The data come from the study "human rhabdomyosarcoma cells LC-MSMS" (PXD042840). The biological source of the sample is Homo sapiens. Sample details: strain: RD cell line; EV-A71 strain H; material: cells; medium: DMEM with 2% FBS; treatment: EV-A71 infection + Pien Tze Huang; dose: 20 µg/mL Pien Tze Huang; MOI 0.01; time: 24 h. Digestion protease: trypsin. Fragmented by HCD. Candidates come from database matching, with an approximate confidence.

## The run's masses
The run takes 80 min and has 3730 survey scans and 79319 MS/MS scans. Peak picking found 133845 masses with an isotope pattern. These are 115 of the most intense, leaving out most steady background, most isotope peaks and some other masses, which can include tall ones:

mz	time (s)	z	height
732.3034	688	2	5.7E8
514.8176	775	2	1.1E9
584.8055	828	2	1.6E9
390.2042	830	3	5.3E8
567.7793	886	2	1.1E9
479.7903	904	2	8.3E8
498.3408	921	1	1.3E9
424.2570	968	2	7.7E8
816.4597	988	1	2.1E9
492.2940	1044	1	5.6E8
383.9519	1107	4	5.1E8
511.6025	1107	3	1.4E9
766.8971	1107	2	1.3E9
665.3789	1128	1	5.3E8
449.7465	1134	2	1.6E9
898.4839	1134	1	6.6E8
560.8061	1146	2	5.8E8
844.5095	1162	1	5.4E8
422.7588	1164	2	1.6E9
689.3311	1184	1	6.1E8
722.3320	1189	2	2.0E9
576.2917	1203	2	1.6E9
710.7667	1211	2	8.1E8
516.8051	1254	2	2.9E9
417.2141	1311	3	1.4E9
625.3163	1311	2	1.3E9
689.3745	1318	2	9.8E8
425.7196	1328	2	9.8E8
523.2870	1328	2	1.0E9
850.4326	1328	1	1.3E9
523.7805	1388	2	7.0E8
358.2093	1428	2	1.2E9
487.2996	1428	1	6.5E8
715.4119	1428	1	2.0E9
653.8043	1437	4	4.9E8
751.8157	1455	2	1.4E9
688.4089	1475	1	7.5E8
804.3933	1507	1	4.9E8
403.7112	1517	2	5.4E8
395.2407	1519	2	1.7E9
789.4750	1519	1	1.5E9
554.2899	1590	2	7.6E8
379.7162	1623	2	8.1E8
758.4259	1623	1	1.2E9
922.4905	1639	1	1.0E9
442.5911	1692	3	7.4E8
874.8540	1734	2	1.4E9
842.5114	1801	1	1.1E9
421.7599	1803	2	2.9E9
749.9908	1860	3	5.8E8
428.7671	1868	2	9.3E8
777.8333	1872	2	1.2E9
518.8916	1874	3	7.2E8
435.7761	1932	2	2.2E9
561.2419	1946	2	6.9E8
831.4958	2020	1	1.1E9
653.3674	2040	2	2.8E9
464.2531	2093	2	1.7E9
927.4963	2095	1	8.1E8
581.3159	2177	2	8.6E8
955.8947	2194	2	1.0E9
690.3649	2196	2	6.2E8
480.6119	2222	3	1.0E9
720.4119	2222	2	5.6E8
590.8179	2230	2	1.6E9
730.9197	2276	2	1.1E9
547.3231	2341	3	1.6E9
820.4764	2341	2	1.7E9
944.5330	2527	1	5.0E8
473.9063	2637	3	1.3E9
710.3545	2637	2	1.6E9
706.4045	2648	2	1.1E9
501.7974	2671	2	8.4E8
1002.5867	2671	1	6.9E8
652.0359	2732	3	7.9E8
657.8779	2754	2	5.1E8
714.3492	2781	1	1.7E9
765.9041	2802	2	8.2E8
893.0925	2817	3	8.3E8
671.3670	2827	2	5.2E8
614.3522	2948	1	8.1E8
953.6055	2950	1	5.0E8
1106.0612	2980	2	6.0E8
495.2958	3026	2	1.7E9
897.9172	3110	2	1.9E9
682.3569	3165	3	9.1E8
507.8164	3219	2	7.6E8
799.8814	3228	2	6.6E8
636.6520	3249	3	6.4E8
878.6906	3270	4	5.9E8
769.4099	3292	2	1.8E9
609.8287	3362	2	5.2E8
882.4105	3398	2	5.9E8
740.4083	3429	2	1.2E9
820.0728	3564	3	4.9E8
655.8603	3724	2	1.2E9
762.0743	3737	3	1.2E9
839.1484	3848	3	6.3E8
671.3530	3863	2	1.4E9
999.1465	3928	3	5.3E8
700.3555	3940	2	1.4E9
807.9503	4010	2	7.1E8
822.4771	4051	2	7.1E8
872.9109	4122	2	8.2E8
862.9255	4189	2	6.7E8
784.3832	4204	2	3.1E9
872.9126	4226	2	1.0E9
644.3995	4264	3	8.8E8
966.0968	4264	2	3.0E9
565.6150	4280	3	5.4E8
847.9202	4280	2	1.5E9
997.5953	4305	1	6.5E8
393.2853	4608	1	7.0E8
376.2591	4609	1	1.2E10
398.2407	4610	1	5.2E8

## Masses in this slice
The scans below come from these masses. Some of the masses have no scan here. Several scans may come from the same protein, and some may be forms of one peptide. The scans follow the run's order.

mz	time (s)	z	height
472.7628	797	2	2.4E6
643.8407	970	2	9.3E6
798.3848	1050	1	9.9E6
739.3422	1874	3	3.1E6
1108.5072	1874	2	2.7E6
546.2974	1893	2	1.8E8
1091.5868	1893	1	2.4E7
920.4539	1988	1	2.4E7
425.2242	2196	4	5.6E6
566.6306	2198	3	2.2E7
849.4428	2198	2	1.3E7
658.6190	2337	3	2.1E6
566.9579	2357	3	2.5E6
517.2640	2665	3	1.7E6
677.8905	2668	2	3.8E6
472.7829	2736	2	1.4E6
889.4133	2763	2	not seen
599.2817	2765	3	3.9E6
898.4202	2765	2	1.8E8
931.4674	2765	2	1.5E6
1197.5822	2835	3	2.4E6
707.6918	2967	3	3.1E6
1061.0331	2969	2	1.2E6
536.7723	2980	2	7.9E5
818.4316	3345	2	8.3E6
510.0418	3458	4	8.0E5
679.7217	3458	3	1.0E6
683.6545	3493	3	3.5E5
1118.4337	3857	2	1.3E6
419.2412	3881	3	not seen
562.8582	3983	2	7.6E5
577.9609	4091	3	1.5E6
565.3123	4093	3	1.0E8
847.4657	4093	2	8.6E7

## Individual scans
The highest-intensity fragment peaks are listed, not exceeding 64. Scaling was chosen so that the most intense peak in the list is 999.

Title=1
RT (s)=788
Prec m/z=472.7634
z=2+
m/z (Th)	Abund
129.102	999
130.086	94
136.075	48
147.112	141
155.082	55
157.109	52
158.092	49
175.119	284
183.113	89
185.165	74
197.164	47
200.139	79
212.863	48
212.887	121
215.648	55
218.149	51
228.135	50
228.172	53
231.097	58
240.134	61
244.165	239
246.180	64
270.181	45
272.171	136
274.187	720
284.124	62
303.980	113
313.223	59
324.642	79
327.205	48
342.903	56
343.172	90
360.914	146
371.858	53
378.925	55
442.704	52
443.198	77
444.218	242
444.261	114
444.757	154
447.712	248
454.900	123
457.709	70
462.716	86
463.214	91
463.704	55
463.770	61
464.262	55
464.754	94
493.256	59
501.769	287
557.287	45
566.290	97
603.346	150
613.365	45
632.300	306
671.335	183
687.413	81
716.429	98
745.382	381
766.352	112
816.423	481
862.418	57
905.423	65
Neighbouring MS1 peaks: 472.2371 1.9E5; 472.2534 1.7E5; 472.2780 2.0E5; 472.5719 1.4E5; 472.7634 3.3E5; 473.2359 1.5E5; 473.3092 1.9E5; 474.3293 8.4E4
What each peak is: 175.12 is y1 | 632.30 is y5 | 745.38 is y6 | 816.42 is y7 | 200.14 is b2 | 313.22 is b3 | 157.11 is y1-18 | 158.09 is y1-17 | 183.11 is b2-17
Possible sequences: {"KAINDLDR": "probable, 90%"}

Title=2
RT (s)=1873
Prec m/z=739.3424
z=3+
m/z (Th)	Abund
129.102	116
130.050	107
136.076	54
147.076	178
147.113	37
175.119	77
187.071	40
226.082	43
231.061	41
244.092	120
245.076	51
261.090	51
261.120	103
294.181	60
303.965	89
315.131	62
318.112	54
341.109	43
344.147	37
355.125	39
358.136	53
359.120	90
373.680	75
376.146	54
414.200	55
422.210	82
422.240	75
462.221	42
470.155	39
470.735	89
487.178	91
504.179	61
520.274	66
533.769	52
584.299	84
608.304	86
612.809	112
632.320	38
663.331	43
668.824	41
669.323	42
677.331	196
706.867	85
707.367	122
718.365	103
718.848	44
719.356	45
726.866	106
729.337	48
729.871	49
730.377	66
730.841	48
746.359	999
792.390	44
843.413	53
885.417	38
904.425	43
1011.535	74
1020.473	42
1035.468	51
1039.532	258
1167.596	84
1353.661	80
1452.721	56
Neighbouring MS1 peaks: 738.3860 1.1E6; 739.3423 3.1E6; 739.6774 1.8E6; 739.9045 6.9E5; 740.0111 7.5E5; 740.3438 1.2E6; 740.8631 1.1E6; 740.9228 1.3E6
What each peak is: 147.08 is y1 | 261.12 is y2 | 376.15 is y3 | 632.32 is b5 | 746.36 is b6 | 373.68 is b6^2 | 843.41 is b7 | 422.21 is b7^2 | 470.74 is b8^2 | 1039.53 is b9 | 520.27 is b9^2 | 1167.60 is b10 | 584.30 is b10^2 | 612.81 is b11^2 | 1353.66 is b12 | 677.33 is b12^2 | 1452.72 is b13 | 726.87 is b13^2 | 792.39 is b14^2 | 885.42 is b16^2 | 1035.47 is b19^2 | 130.05 is y1-17 | 244.09 is y2-17 | 358.14 is y3-18 | 359.12 is y3-17 | 487.18 is y5-17 | 729.34 is b6-17 | 462.22 is b8-17^2 | 668.82 is b12-17^2 | 718.37 is a6 | 1011.54 is a9 | 187.07 is int GE | 261.09 is int ME | 294.18 is int PPV | 315.13 is int QGE | 318.11 is int MEG | 414.20 is int VQGE | 422.24 is int PPVQ | 608.30 is int PPVQGE | 136.08 is imm Y | 669.32 is b12-17^2 13C
Possible sequences: {"RPQYSNPPVQGEVMEGADNQ": "secure, 99%"}

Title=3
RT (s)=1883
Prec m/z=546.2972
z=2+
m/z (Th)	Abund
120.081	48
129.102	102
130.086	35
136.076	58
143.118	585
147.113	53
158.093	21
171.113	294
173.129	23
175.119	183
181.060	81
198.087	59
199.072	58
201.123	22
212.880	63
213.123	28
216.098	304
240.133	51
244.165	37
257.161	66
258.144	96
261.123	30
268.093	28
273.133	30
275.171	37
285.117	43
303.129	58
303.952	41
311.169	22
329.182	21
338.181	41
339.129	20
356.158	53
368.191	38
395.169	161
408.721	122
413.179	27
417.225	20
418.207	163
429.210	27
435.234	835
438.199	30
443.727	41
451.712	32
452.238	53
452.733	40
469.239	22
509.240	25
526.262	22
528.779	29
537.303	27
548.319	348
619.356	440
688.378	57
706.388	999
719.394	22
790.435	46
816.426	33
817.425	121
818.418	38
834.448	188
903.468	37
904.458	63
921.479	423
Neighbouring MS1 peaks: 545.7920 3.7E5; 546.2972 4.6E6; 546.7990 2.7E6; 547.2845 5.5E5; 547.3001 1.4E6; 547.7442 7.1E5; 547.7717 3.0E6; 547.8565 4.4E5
What each peak is: 175.12 is y1 | 338.18 is y2 | 435.23 is y3 | 548.32 is y4 | 619.36 is y5 | 706.39 is y6 | 834.45 is y7 | 921.48 is y8 | 171.11 is b2 | 258.14 is b3 | 158.09 is y1-17 | 417.23 is y3-18 | 418.21 is y3-17 | 688.38 is y6-18 | 817.43 is y7-17 | 408.72 is y7-18^2 | 903.47 is y8-18 | 904.46 is y8-17 | 452.24 is y8-18^2 | 452.73 is y8-17^2 | 240.13 is b3-18 | 368.19 is b4-18 | 526.26 is b6-18 | 143.12 is a2 | 173.13 is int LS-28 | 198.09 is int SQ-18 | 201.12 is int LS | 216.10 is int SQ | 261.12 is int PY | 285.12 is int SQS-18 | 303.13 is int SQS | 311.17 is int LSQ-18 | 329.18 is int LSQ | 136.08 is imm Y
Possible sequences: {"GLSQSALPYR": "secure, 99%"}

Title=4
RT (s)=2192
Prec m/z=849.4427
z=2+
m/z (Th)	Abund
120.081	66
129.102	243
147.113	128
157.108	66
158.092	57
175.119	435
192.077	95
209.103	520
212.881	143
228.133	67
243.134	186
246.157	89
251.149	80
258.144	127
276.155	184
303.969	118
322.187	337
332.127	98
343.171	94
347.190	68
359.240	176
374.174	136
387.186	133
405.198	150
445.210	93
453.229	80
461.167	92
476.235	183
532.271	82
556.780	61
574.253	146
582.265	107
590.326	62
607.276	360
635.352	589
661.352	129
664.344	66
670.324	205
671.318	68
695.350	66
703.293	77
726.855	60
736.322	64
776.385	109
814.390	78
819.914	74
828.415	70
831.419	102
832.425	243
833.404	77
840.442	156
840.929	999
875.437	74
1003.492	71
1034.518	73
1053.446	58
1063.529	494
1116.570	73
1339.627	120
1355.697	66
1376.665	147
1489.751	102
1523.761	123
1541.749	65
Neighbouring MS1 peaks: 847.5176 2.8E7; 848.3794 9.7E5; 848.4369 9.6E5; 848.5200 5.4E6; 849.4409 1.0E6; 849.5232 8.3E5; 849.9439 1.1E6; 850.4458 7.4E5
What each peak is: 175.12 is y1 | 246.16 is y2 | 359.24 is y3 | 635.35 is y5 | 1034.52 is y9 | 1355.70 is y12 | 1541.75 is y14 | 343.17 is b3 | 664.34 is b6 | 1063.53 is b10 | 532.27 is b10^2 | 1339.63 is b12 | 670.32 is b12^2 | 726.86 is b13^2 | 1523.76 is b14 | 157.11 is y1-18 | 158.09 is y1-17 | 840.44 is prec-18^2 | 840.93 is prec-17^2 | 209.10 is int AH | 243.13 is int EL | 251.15 is int HL | 322.19 is int AHL | 120.08 is imm F
Possible sequences: {"RGEAHLAVNDFELAR": "secure, 99%"}

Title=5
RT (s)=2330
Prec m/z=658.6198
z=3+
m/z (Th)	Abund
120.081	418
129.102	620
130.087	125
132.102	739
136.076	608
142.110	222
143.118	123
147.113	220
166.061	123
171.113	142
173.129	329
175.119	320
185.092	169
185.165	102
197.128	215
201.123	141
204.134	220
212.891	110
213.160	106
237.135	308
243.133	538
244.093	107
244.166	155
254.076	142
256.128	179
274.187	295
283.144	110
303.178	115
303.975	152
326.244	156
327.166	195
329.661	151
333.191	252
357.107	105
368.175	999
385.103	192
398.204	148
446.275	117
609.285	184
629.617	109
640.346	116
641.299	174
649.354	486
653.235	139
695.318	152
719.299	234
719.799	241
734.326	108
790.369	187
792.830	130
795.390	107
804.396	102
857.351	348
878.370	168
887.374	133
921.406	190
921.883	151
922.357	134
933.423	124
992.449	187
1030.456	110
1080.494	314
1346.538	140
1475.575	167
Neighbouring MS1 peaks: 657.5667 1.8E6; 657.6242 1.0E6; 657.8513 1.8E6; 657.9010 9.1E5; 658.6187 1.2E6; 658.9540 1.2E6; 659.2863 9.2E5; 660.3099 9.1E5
What each peak is: 132.10 is y1 | 368.18 is b3 | 695.32 is b6 | 719.30 is b13^2 | 792.83 is b14^2 | 857.35 is b15^2 | 921.88 is b16^2 | 243.13 is y2-18 | 120.08 is imm F | 719.80 is b13^2 13C
Possible sequences: {"VMHPETMNTSGHDFEEL": "probable, 90%"}

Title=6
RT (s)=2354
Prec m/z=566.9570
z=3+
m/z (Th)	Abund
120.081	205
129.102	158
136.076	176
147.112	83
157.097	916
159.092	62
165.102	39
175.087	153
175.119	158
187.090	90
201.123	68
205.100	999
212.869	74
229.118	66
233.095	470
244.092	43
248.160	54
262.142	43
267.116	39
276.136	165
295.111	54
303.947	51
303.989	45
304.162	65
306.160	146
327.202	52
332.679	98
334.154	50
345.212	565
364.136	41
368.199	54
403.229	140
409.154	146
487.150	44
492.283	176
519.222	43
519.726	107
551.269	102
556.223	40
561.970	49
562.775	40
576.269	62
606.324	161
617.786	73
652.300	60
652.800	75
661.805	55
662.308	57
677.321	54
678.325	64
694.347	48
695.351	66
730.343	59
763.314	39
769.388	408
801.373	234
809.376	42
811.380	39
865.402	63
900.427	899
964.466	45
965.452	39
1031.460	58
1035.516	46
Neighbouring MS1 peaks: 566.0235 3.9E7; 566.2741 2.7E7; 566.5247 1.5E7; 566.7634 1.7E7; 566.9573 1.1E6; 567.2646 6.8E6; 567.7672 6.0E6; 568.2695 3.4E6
What each peak is: 175.12 is y1 | 865.40 is y7 | 964.47 is y8 | 1035.52 is y9 | 551.27 is b5 | 276.14 is b5^2 | 332.68 is b6^2 | 368.20 is b7^2 | 661.81 is b12-18^2 | 662.31 is b12-17^2 | 120.08 is imm F
Possible sequences: {"RGEAHLAVN(deam)DFELAR": "outside chance, 30%", "anything else": "favoured, 70%"}

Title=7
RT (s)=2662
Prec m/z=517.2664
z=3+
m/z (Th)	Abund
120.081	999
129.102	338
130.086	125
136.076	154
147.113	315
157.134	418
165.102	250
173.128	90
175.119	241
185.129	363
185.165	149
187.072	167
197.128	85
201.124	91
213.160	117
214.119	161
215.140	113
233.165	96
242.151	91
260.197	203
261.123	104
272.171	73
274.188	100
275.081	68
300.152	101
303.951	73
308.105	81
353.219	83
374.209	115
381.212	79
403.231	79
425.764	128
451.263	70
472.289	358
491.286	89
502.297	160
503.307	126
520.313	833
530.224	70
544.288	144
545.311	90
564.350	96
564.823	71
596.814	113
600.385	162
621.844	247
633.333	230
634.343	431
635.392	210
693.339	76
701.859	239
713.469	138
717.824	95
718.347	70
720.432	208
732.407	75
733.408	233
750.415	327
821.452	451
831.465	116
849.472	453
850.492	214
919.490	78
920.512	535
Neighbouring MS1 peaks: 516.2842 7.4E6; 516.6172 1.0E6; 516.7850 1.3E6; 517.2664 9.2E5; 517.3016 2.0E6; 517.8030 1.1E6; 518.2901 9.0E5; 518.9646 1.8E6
What each peak is: 175.12 is y1 | 472.29 is y4 | 600.39 is y5 | 713.47 is y6 | 425.76 is y7^2 | 491.29 is y8^2 | 564.82 is y9^2 | 621.84 is y10^2 | 701.86 is y11^2 | 308.11 is b2 | 693.34 is y11-17^2 | 120.08 is imm F
Possible sequences: {"FC(cam)NFMHLKPISR": "secure, 99%"}

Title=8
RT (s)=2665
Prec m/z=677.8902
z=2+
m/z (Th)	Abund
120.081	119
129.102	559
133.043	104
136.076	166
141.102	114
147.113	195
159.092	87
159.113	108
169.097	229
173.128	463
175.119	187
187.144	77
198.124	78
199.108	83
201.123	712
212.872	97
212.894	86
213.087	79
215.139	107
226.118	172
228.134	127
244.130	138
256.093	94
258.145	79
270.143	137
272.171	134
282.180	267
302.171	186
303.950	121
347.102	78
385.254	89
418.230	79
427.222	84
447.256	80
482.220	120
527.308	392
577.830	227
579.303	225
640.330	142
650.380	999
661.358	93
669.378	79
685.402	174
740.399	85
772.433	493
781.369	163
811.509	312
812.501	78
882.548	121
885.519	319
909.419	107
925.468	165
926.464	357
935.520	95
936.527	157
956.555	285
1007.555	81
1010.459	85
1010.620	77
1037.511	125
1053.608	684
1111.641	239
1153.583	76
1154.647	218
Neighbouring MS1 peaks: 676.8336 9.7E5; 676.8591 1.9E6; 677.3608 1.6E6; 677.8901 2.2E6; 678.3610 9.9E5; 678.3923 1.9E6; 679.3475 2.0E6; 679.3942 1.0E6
What each peak is: 175.12 is y1 | 272.17 is y2 | 385.25 is y3 | 685.40 is y6 | 772.43 is y7 | 885.52 is y8 | 956.56 is y9 | 1053.61 is y10 | 527.31 is y10^2 | 1154.65 is y11 | 577.83 is y11^2 | 201.12 is b2 | 302.17 is b3 | 173.13 is a2 | 669.38 is prec-17^2 | 270.14 is int TPA | 282.18 is int PAL
Possible sequences: {"TVTPALSSNVLPR": "secure, 99%"}

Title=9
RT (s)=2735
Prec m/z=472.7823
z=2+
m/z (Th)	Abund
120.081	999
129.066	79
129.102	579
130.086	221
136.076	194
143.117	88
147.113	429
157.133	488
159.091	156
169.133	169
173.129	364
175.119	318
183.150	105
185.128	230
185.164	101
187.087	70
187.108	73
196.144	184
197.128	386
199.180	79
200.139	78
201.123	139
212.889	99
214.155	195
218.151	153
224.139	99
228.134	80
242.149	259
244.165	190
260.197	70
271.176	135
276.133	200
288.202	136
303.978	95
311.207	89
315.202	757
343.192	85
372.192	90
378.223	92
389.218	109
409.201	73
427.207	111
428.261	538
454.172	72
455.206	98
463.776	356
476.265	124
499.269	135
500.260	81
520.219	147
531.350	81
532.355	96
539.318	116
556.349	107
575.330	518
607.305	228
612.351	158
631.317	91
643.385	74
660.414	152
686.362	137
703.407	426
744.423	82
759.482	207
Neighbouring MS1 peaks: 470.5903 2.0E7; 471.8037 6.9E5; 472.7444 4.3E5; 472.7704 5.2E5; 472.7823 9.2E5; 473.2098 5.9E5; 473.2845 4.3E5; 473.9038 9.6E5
What each peak is: 147.11 is y1 | 218.15 is y2 | 315.20 is y3 | 556.35 is y5 | 703.41 is y6 | 242.15 is b2 | 389.22 is b3 | 129.10 is y1-18 | 130.09 is y1-17 | 200.14 is y2-18 | 201.12 is y2-17 | 539.32 is y5-17 | 224.14 is b2-18 | 372.19 is b3-17 | 499.27 is b4-18 | 612.35 is b5-18 | 214.16 is a2 | 463.78 is prec-18^2 | 120.08 is imm F
Possible sequences: {"QLFQLPAK": "secure, 99%"}

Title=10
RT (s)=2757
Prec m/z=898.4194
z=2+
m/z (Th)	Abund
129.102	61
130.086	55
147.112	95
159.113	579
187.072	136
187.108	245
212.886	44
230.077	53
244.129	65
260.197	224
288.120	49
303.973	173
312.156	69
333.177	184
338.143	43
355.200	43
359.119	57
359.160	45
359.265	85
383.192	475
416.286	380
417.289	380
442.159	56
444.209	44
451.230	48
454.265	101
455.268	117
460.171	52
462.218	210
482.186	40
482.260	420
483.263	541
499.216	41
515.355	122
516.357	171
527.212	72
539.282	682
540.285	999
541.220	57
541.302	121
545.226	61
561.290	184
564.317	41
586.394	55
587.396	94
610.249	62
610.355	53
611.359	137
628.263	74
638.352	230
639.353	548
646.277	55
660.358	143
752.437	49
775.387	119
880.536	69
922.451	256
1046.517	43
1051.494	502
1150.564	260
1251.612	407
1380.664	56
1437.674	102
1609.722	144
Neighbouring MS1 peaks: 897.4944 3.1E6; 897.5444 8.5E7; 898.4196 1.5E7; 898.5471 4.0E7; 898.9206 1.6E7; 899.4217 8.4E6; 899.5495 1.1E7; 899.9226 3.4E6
What each peak is: 147.11 is y1 | 333.18 is y3 | 462.22 is y4 | 561.29 is y5 | 660.36 is y6 | 775.39 is y7 | 922.45 is y8 | 1051.49 is y9 | 1150.56 is y10 | 1251.61 is y11 | 1380.66 is y12 | 1437.67 is y13 | 1609.72 is y15 | 187.11 is b2 | 244.13 is b3 | 359.16 is b4 | 545.23 is b6 | 646.28 is b7 | 129.10 is y1-18 | 130.09 is y1-17 | 444.21 is y4-18 | 527.21 is b6-18 | 628.26 is b7-18 | 159.11 is a2 | 230.08 is int GDG | 288.12 is int GET | 359.12 is int GDGE
Possible sequences: {"SVGDGETVEFDVVEGEK": "secure, 99%"}

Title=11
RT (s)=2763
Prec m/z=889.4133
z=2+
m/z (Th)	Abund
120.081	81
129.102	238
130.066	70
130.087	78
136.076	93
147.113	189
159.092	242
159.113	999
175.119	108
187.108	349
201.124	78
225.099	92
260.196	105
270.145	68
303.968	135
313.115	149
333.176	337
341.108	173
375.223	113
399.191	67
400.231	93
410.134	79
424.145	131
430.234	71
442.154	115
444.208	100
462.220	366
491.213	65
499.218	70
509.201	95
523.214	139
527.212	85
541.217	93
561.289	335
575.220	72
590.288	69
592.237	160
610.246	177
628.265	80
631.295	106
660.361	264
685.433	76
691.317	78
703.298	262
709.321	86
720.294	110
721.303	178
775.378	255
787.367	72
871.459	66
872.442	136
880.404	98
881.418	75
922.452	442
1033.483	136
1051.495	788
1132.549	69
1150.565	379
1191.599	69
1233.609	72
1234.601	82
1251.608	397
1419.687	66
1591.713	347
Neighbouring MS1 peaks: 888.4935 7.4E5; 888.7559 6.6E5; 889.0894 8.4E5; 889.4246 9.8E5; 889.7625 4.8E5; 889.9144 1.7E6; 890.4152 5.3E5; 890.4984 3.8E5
Compared with scan 10, this peptide measures about 18.01 Da lighter. Shared peaks include that scan's y4, y5, y6, y7, y8, y9, y10 and y11. Shifted by that mass: scan 10's b6 to 527.21, b7 to 628.27, y15 to 1591.71.
What each peak is: 147.11 is y1 | 333.18 is y3 | 462.22 is y4 | 561.29 is y5 | 660.36 is y6 | 775.38 is y7 | 922.45 is y8 | 1051.50 is y9 | 1150.57 is y10 | 1251.61 is y11 | 1591.71 is y15 | 187.11 is b2 | 527.21 is b6 | 628.27 is b7 | 129.10 is y1-18 | 130.09 is y1-17 | 444.21 is y4-18 | 1033.48 is y9-18 | 1132.55 is y10-18 | 1233.61 is y11-18 | 509.20 is b6-18 | 610.25 is b7-18 | 709.32 is b8-18 | 159.11 is a2 | 499.22 is a6 | 880.40 is prec-18^2 | 201.12 is int TV | 341.11 is int GDGE(-h2o) | 491.21 is int VEFD | 120.08 is imm F
Possible sequences: {"SVGDGE(-h2o)TVEFDVVEGEK": "uncertain, 60%", "SVGD(-h2o)GETVEFDVVEGEK": "outside chance, 25%", "anything else": "outside chance, 15%"}
The doubt is over which residue is modified.

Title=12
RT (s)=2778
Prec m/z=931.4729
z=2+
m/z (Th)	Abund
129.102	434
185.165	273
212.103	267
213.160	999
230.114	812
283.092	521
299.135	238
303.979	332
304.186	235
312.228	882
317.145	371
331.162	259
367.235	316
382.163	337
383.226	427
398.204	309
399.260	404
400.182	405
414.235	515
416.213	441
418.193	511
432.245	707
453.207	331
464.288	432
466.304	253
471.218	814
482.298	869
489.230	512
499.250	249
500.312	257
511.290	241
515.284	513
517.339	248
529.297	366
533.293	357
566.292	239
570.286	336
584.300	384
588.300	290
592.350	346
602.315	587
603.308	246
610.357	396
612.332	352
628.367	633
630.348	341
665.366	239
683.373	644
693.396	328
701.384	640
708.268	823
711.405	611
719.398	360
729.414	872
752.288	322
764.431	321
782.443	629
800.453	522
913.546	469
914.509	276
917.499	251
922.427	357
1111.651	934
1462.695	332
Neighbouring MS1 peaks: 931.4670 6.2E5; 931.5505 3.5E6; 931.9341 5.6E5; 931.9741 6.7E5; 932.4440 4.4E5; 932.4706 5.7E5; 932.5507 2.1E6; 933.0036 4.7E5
What each peak is: 213.16 is b2 | 515.28 is b6 | 628.37 is b7 | 729.41 is b8 | 129.10 is y1-18 | 383.23 is b4-18 | 610.36 is b7-18 | 185.17 is a2
Possible sequences: {"VITSGGITFC(cam)DQLWHK": "probable, 90%"}

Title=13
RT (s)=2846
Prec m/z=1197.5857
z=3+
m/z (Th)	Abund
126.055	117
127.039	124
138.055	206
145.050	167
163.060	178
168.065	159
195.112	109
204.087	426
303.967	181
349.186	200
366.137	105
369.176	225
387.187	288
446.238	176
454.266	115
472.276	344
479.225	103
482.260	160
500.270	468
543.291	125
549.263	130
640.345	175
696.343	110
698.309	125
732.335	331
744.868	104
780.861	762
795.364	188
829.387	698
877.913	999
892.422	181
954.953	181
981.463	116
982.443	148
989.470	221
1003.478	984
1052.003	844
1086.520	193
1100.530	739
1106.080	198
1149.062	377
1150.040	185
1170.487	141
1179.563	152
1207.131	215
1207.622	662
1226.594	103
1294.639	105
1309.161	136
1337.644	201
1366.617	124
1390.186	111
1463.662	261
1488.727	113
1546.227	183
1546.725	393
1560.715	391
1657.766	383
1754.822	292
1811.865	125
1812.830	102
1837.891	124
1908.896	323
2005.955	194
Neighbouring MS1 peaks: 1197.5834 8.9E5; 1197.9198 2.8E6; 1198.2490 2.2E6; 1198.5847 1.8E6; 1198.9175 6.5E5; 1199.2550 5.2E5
What each peak is: 696.34 is b12-18^2 | 349.19 is a3
Possible sequences: {"NYVC(cam)VGRVTGRFYGEDGLPTPALTQVEAAIT(ph)R": "outside chance, 25%", "NLSPTPASPNQGPPPQVPVS(ph)PGPPKDSSAPGGPPER": "outside chance, 10%", "LYSLSVDHFNAVLEEFPM(ox)MRRAFETVAMDR": "outside chance, 5%", "anything else": "uncertain, 60%"}
The evidence is split between these peptides.

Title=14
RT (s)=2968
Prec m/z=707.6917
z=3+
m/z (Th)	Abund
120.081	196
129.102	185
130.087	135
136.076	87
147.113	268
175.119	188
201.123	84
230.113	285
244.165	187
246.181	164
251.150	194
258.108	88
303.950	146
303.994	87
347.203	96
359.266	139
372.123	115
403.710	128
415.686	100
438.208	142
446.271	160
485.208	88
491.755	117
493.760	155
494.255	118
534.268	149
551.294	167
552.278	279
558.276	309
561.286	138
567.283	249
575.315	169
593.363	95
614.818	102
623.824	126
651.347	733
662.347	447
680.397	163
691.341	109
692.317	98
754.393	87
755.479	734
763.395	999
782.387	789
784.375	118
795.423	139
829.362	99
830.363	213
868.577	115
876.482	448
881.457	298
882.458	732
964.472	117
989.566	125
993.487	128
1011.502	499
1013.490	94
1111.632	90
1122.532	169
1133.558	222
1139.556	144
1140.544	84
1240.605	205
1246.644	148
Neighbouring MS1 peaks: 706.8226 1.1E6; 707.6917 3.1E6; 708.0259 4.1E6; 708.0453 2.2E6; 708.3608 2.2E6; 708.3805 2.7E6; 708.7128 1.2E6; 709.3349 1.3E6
What each peak is: 147.11 is y1 | 246.18 is y2 | 359.27 is y3 | 593.36 is y5 | 680.40 is y6 | 795.42 is y7 | 882.46 is y8 | 1011.50 is y9 | 1139.56 is y10 | 1240.61 is y11 | 251.15 is b2 | 552.28 is b5 | 651.35 is b6 | 782.39 is b7 | 881.46 is b8 | 491.76 is b9^2 | 129.10 is y1-18 | 130.09 is y1-17 | 993.49 is y9-18 | 1122.53 is y10-17 | 534.27 is b5-18 | 754.39 is a7 | 201.12 is int VT | 258.11 is int QE | 120.08 is imm F
Possible sequences: {"LHDSVVMVTQESDSSFLVK": "secure, 99%"}
Likely co-fragmented peptide: ASAHAITGPPTELITSEVTAR/3 at m/z 708.05, with 175.12 is y1 | 230.11 is b3 | 347.20 is y3 | 438.21 is b5 | 446.27 is y4 | 551.29 is b6 | 575.32 is y5 | 662.35 is y6 | 763.40 is y7 | 876.48 is y8 | 989.57 is y9 | 1133.56 is b12 | 1246.64 is b13

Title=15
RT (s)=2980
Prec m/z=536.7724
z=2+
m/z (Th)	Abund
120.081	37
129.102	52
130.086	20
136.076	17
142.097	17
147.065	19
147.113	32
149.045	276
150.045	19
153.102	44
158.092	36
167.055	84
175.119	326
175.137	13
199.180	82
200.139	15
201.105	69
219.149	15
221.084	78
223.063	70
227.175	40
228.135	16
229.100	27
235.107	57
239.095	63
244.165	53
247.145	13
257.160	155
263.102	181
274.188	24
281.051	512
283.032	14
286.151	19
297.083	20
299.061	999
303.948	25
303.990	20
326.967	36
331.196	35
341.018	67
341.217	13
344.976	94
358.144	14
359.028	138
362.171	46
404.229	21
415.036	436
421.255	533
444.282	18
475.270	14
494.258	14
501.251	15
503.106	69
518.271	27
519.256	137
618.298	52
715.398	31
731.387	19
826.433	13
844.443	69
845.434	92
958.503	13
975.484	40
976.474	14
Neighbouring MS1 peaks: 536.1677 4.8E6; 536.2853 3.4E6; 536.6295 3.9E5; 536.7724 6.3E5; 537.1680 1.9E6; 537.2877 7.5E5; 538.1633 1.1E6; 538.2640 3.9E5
What each peak is: 147.11 is y1 | 244.17 is y2 | 331.20 is y3 | 444.28 is y4 | 715.40 is y7 | 844.44 is y8 | 975.48 is y9 | 229.10 is b2 | 358.14 is b3 | 129.10 is y1-18 | 130.09 is y1-17 | 826.43 is y8-18 | 201.11 is a2
Possible sequences: {"PMEGVDISPK": "probable, 90%"}

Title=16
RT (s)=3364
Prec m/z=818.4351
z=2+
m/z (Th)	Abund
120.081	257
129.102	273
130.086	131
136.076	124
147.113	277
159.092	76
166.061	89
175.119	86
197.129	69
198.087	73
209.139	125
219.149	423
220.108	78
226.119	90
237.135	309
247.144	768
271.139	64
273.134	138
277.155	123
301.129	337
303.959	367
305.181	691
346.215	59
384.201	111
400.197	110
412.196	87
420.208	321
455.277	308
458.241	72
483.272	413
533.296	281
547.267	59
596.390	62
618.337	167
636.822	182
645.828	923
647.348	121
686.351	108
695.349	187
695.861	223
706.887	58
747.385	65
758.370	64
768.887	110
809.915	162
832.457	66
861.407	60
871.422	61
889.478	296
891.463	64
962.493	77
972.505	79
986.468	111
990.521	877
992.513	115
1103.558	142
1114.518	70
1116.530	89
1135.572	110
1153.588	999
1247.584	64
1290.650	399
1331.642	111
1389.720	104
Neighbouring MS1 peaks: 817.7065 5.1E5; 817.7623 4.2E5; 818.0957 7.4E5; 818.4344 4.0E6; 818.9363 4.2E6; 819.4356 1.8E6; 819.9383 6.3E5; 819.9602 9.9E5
What each peak is: 147.11 is y1 | 305.18 is y3 | 420.21 is y4 | 533.30 is y5 | 832.46 is y7 | 889.48 is y8 | 990.52 is y9 | 1153.59 is y10 | 1290.65 is y11 | 645.83 is y11^2 | 1389.72 is y12 | 768.89 is y13^2 | 247.14 is b2 | 346.22 is b3 | 483.27 is b4 | 747.39 is b6 | 1103.56 is b9 | 129.10 is y1-18 | 130.09 is y1-17 | 972.51 is y9-18 | 1135.57 is y10-18 | 636.82 is y11-18^2 | 686.35 is y12-18^2 | 219.15 is a2 | 455.28 is a4 | 809.92 is prec-17^2 | 209.14 is int VH-28 | 237.14 is int VH | 273.13 is int HY-28 | 301.13 is int HY | 384.20 is int FVH | 400.20 is int VHY | 458.24 is int TGWL | 547.27 is int FVHY | 120.08 is imm F | 136.08 is imm Y | 159.09 is imm W
Possible sequences: {"VFVHYTGWLLDGTK": "secure, 99%"}

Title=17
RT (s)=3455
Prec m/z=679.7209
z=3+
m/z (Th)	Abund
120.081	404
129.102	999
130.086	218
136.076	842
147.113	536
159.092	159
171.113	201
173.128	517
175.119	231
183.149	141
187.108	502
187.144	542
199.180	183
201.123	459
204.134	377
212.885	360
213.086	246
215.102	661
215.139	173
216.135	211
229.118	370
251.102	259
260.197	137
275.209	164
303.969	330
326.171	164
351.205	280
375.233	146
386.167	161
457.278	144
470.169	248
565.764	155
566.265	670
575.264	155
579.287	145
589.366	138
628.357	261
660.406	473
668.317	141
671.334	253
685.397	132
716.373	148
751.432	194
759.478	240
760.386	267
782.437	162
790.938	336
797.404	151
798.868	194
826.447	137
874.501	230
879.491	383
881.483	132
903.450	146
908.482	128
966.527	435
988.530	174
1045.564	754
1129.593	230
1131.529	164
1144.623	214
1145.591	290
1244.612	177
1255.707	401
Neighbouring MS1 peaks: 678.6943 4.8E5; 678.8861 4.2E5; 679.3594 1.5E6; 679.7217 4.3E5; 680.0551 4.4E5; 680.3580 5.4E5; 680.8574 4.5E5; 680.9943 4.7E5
What each peak is: 147.11 is y1 | 275.21 is y2 | 1255.71 is y10 | 628.36 is y10^2 | 790.94 is y13^2 | 826.45 is y14^2 | 216.14 is b2 | 457.28 is b5 | 782.44 is b8 | 879.49 is b9 | 129.10 is y1-18 | 130.09 is y1-17 | 326.17 is b7-18^2 | 760.39 is b14-17^2 | 136.08 is imm Y
Possible sequences: {"SKGLAPDLPEDLYHLIKK": "probable, 90%"}

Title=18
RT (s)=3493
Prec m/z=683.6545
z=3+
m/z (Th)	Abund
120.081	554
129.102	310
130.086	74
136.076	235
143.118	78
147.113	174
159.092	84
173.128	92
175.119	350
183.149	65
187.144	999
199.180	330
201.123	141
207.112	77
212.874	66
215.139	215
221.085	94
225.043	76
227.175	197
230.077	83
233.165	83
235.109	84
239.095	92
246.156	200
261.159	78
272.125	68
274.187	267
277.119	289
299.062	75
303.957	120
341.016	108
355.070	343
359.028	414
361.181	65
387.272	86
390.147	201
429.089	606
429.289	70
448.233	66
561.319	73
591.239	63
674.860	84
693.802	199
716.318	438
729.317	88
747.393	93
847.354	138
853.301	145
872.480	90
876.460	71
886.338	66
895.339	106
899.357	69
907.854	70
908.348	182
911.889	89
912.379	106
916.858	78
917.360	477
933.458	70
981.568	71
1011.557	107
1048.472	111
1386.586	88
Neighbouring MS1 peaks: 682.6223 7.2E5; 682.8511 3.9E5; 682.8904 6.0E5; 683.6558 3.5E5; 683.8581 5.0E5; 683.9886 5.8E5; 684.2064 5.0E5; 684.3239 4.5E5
What each peak is: 175.12 is y1 | 246.16 is y2 | 361.18 is y3 | 591.24 is y5 | 1386.59 is y12 | 693.80 is y12^2 | 729.32 is y13^2 | 911.89 is y16^2 | 227.18 is b2 | 199.18 is a2 | 120.08 is imm F
Possible sequences: {"LLSFMAPIDHTTMN(deam)DDAR": "favoured, 80%", "anything else": "outside chance, 20%"}

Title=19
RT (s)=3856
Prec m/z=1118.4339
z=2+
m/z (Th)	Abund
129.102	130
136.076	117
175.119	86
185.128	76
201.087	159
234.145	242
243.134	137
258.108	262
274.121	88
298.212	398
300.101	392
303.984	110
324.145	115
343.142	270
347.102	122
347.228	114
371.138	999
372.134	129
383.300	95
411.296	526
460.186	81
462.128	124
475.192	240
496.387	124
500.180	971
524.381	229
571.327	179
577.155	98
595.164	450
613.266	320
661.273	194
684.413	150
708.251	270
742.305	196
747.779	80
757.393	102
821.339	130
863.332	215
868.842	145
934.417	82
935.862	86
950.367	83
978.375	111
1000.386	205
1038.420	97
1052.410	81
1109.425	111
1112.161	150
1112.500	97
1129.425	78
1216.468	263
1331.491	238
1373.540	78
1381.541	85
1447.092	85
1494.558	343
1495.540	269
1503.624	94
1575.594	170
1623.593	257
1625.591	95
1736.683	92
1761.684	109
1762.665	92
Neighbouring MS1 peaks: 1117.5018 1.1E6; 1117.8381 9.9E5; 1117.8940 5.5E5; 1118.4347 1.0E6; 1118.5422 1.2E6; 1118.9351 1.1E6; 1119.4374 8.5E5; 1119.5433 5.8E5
What each peak is: 475.19 is y4 | 661.27 is y5 | 863.33 is y7 | 1000.39 is y8 | 1129.43 is y9 | 1216.47 is y10 | 1331.49 is y11 | 1494.56 is y12 | 747.78 is y12^2 | 1623.59 is y13 | 1736.68 is y14 | 868.84 is y14^2 | 300.10 is b3 | 371.14 is b4 | 500.18 is b5 | 613.27 is b6 | 742.31 is b7 | 1373.54 is b12 | 1575.59 is b14 | 1761.68 is b15 | 978.38 is b17^2 | 343.14 is a4 | 1109.43 is prec-18^2 | 201.09 is int AE | 243.13 is int EL | 258.11 is int GAE | 324.15 is int WH | 136.08 is imm Y
Possible sequences: {"C(pyrocam)VGAELEYDSEHSDWHGFD": "favoured, 70%", "anything else": "outside chance, 30%"}

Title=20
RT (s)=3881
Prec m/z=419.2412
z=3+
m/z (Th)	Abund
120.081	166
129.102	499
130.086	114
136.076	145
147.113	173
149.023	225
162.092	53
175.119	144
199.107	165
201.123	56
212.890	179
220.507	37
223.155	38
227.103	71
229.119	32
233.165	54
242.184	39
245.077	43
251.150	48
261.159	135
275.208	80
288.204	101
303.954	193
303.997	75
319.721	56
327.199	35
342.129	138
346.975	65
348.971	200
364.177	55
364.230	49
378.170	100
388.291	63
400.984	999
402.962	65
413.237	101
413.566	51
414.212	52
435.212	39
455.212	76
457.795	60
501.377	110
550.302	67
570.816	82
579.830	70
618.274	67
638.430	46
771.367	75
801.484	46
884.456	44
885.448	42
What each peak is: 147.11 is y1 | 275.21 is y2 | 388.29 is y3 | 501.38 is y4 | 638.43 is y5 | 319.72 is y5^2 | 457.80 is y7^2 | 579.83 is y9^2 | 227.10 is b2 | 342.13 is b3 | 455.21 is b4 | 618.27 is b5 | 378.17 is b6^2 | 129.10 is y1-18 | 130.09 is y1-17 | 570.82 is y9-18^2 | 199.11 is a2 | 413.24 is prec-18^3 | 413.57 is prec-17^3 | 414.21 is int LYH | 136.08 is imm Y
Possible sequences: {"PEDLYHLIKK": "secure, 99%"}

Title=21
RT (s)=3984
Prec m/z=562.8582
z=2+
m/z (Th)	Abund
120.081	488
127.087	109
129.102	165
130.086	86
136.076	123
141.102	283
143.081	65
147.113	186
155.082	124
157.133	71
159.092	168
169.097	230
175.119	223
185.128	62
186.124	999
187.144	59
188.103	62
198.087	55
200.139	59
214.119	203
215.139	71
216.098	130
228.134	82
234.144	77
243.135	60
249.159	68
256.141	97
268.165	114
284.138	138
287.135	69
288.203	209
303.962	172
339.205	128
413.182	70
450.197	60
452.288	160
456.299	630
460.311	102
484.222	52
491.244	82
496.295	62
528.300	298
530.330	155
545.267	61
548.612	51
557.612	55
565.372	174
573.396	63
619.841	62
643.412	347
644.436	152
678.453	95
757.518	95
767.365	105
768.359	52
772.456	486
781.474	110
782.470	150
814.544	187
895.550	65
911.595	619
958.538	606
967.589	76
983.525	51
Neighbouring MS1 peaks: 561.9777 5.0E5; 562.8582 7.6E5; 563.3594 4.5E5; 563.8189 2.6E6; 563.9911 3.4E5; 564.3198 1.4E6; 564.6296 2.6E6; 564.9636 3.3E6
What each peak is: 147.11 is y1 | 234.14 is y2 | 460.31 is y4 | 573.40 is y5 | 644.44 is y6 | 757.52 is y7 | 814.54 is y8 | 911.60 is y9 | 456.30 is y9^2 | 214.12 is b2 | 129.10 is y1-18 | 130.09 is y1-17 | 186.12 is a2 | 268.17 is int PGL | 339.21 is int PGLA | 452.29 is int PGLAI | 565.37 is int PGLAIL
Possible sequences: {"NVPGLAILLSK": "secure, 99%"}
Likely co-fragmented peptide: APWELLELR/2 at m/z 563.82, with 169.10 is b2 | 175.12 is y1 | 288.20 is y2 | 484.22 is b4 | 530.33 is y4 | 643.41 is y5 | 772.46 is y6 | 958.54 is y7

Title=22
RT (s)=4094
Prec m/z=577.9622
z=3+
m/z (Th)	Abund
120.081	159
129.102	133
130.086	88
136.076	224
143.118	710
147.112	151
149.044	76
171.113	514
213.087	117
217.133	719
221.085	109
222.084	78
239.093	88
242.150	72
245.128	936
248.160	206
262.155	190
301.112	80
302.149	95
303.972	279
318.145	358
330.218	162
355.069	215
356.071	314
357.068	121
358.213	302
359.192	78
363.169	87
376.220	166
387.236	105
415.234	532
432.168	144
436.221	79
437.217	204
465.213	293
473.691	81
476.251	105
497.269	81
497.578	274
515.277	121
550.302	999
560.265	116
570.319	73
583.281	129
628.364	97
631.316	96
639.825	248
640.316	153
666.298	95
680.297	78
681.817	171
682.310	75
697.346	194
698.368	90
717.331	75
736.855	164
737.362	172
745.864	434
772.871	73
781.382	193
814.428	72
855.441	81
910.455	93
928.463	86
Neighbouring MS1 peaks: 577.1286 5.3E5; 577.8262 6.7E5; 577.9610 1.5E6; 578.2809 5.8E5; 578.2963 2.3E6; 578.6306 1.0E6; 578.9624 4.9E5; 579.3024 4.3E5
What each peak is: 147.11 is y1 | 583.28 is y9^2 | 639.83 is y10^2 | 745.86 is y12^2 | 497.58 is y12^3 | 781.38 is y13^2 | 171.11 is b2 | 242.15 is b3 | 680.30 is b12^2 | 129.10 is y1-18 | 130.09 is y1-17 | 736.86 is y12-18^2 | 772.87 is y13-17^2 | 436.22 is b5-18 | 143.12 is a2 | 136.08 is imm Y | 737.36 is y12-18^2 13C
Possible sequences: {"GLAPDLPEDLYHLIK with a calcium ion in place of two protons (+37.947 Da); the site is not settled": "probable, 90%"}

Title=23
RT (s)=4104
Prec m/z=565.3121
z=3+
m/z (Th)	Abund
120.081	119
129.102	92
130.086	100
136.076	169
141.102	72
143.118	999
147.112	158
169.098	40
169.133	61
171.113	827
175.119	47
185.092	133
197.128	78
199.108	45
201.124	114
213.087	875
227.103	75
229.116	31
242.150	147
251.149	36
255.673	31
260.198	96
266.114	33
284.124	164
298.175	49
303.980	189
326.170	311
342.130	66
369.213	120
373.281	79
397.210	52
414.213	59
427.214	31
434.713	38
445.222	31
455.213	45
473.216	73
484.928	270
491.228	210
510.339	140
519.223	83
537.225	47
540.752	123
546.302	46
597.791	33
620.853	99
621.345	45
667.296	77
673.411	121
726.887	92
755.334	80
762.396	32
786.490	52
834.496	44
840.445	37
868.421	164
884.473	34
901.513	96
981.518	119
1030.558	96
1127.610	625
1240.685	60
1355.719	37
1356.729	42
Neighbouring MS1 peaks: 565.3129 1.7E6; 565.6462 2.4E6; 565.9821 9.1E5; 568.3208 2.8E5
Compared with scan 22, the neutral mass is about 37.95 Da lighter. Shared peaks include that scan's b2, b3 and y1. Shifted by that mass, divided by the ion's charge: that scan's y10^2 to 620.85, y12^2 to 726.89, y12^3 to 484.93.
What each peak is: 147.11 is y1 | 260.20 is y2 | 373.28 is y3 | 510.34 is y4 | 255.67 is y4^2 | 673.41 is y5 | 786.49 is y6 | 901.51 is y7 | 1030.56 is y8 | 1127.61 is y9 | 1240.69 is y10 | 620.85 is y10^2 | 1355.72 is y11 | 726.89 is y12^2 | 484.93 is y12^3 | 546.30 is y14^3 | 171.11 is b2 | 242.15 is b3 | 129.10 is y1-18 | 130.09 is y1-17 | 143.12 is a2 | 141.10 is int AP-28 | 169.10 is int AP | 185.09 is int PD-28 | 199.11 is int PE-28 | 201.12 is int DL-28 | 213.09 is int PD | 227.10 is int PE | 229.12 is int DL | 251.15 is int HL | 284.12 is int APD | 326.17 is int PDL | 342.13 is int PED | 397.21 is int LAPD | 414.21 is int LYH | 455.21 is int DLPE | 667.30 is int PDLPED | 755.33 is int PEDLYH | 136.08 is imm Y | 1356.73 is y11 13C
Possible sequences: {"GLAPDLPEDLYHLIK": "secure, 99%"}

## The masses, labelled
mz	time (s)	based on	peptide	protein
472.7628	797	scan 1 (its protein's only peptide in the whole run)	KAINDLDR	SYT7 (or a close relative) (rests on one peptide)
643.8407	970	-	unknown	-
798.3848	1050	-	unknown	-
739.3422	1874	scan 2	RPQYSNPPVQGEVMEGADNQ	YBX1
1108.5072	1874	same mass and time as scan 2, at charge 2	RPQYSNPPVQGEVMEGADNQ	YBX1
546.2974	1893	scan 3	GLSQSALPYR	RPS13
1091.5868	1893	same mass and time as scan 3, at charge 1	GLSQSALPYR	RPS13
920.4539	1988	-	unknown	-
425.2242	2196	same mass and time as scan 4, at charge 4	RGEAHLAVNDFELAR	FKBP4
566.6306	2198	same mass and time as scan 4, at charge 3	RGEAHLAVNDFELAR	FKBP4
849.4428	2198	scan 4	RGEAHLAVNDFELAR	FKBP4
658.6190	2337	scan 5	VMHPETMNTSGHDFEEL	SERPINI1
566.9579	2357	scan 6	RGEAHLAVN(deam)DFELAR (only a guess)	FKBP4, if the peptide is right
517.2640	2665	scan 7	FC(cam)NFMHLKPISR	U2AF1
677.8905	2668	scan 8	TVTPALSSNVLPR	LNPK
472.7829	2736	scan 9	QLFQLPAK	MORF4L2
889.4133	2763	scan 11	SVGDGE(-h2o)TVEFDVVEGEK (site uncertain)	YBX1 (or a close relative)
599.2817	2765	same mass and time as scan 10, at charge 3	SVGDGETVEFDVVEGEK	YBX1 (or a close relative)
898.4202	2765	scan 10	SVGDGETVEFDVVEGEK	YBX1 (or a close relative)
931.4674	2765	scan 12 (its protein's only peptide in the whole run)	VITSGGITFC(cam)DQLWHK	FHL5 (rests on one peptide)
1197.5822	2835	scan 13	NYVC(cam)VGRVTGRFYGEDGLPTPALTQVEAAIT(ph)R (only a guess)	-
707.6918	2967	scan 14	LHDSVVMVTQESDSSFLVK	ADISSP
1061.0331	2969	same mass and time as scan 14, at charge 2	LHDSVVMVTQESDSSFLVK	ADISSP
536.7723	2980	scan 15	PMEGVDISPK	FKBP4
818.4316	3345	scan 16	VFVHYTGWLLDGTK	FKBP4
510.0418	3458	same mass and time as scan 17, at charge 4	SKGLAPDLPEDLYHLIKK	RPS13
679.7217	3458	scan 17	SKGLAPDLPEDLYHLIKK	RPS13
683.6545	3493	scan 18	LLSFMAPIDHTTMN(deam)DDAR (uncertain)	AATF, if the peptide is right
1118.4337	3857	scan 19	C(pyrocam)VGAELEYDSEHSDWHGFD (uncertain)	ADISSP, if the peptide is right
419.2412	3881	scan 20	PEDLYHLIKK	RPS13
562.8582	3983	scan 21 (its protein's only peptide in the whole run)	NVPGLAILLSK	RPP25 (rests on one peptide)
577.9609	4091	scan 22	GLAPDLPEDLYHLIK plus a calcium ion in place of two protons (+37.947 Da), site not determined	RPS13
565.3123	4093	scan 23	GLAPDLPEDLYHLIK	RPS13
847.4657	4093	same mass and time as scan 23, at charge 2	GLAPDLPEDLYHLIK	RPS13

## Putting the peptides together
- Scans 2, 10 and 11: 2 peptides of Y-box-binding protein 1 (YBX1, P67809). These scans cover residues 102-118 and 205-224 of its 324 residues. 1 of the peptides could also come from a close relative.
- Scans 3, 17, 20, 22 and 23: 4 peptides of Small ribosomal subunit protein uS15 (RPS13, P62277). These scans cover residues 10-19 and 77-94 of its 151 residues.
- Scans 4, 15 and 16: 3 peptides of Peptidyl-prolyl cis-trans isomerase FKBP4 (FKBP4, Q02790). These scans cover residues 19-28, 53-66 and 359-373 of its 459 residues. Scan 6 may belong here too.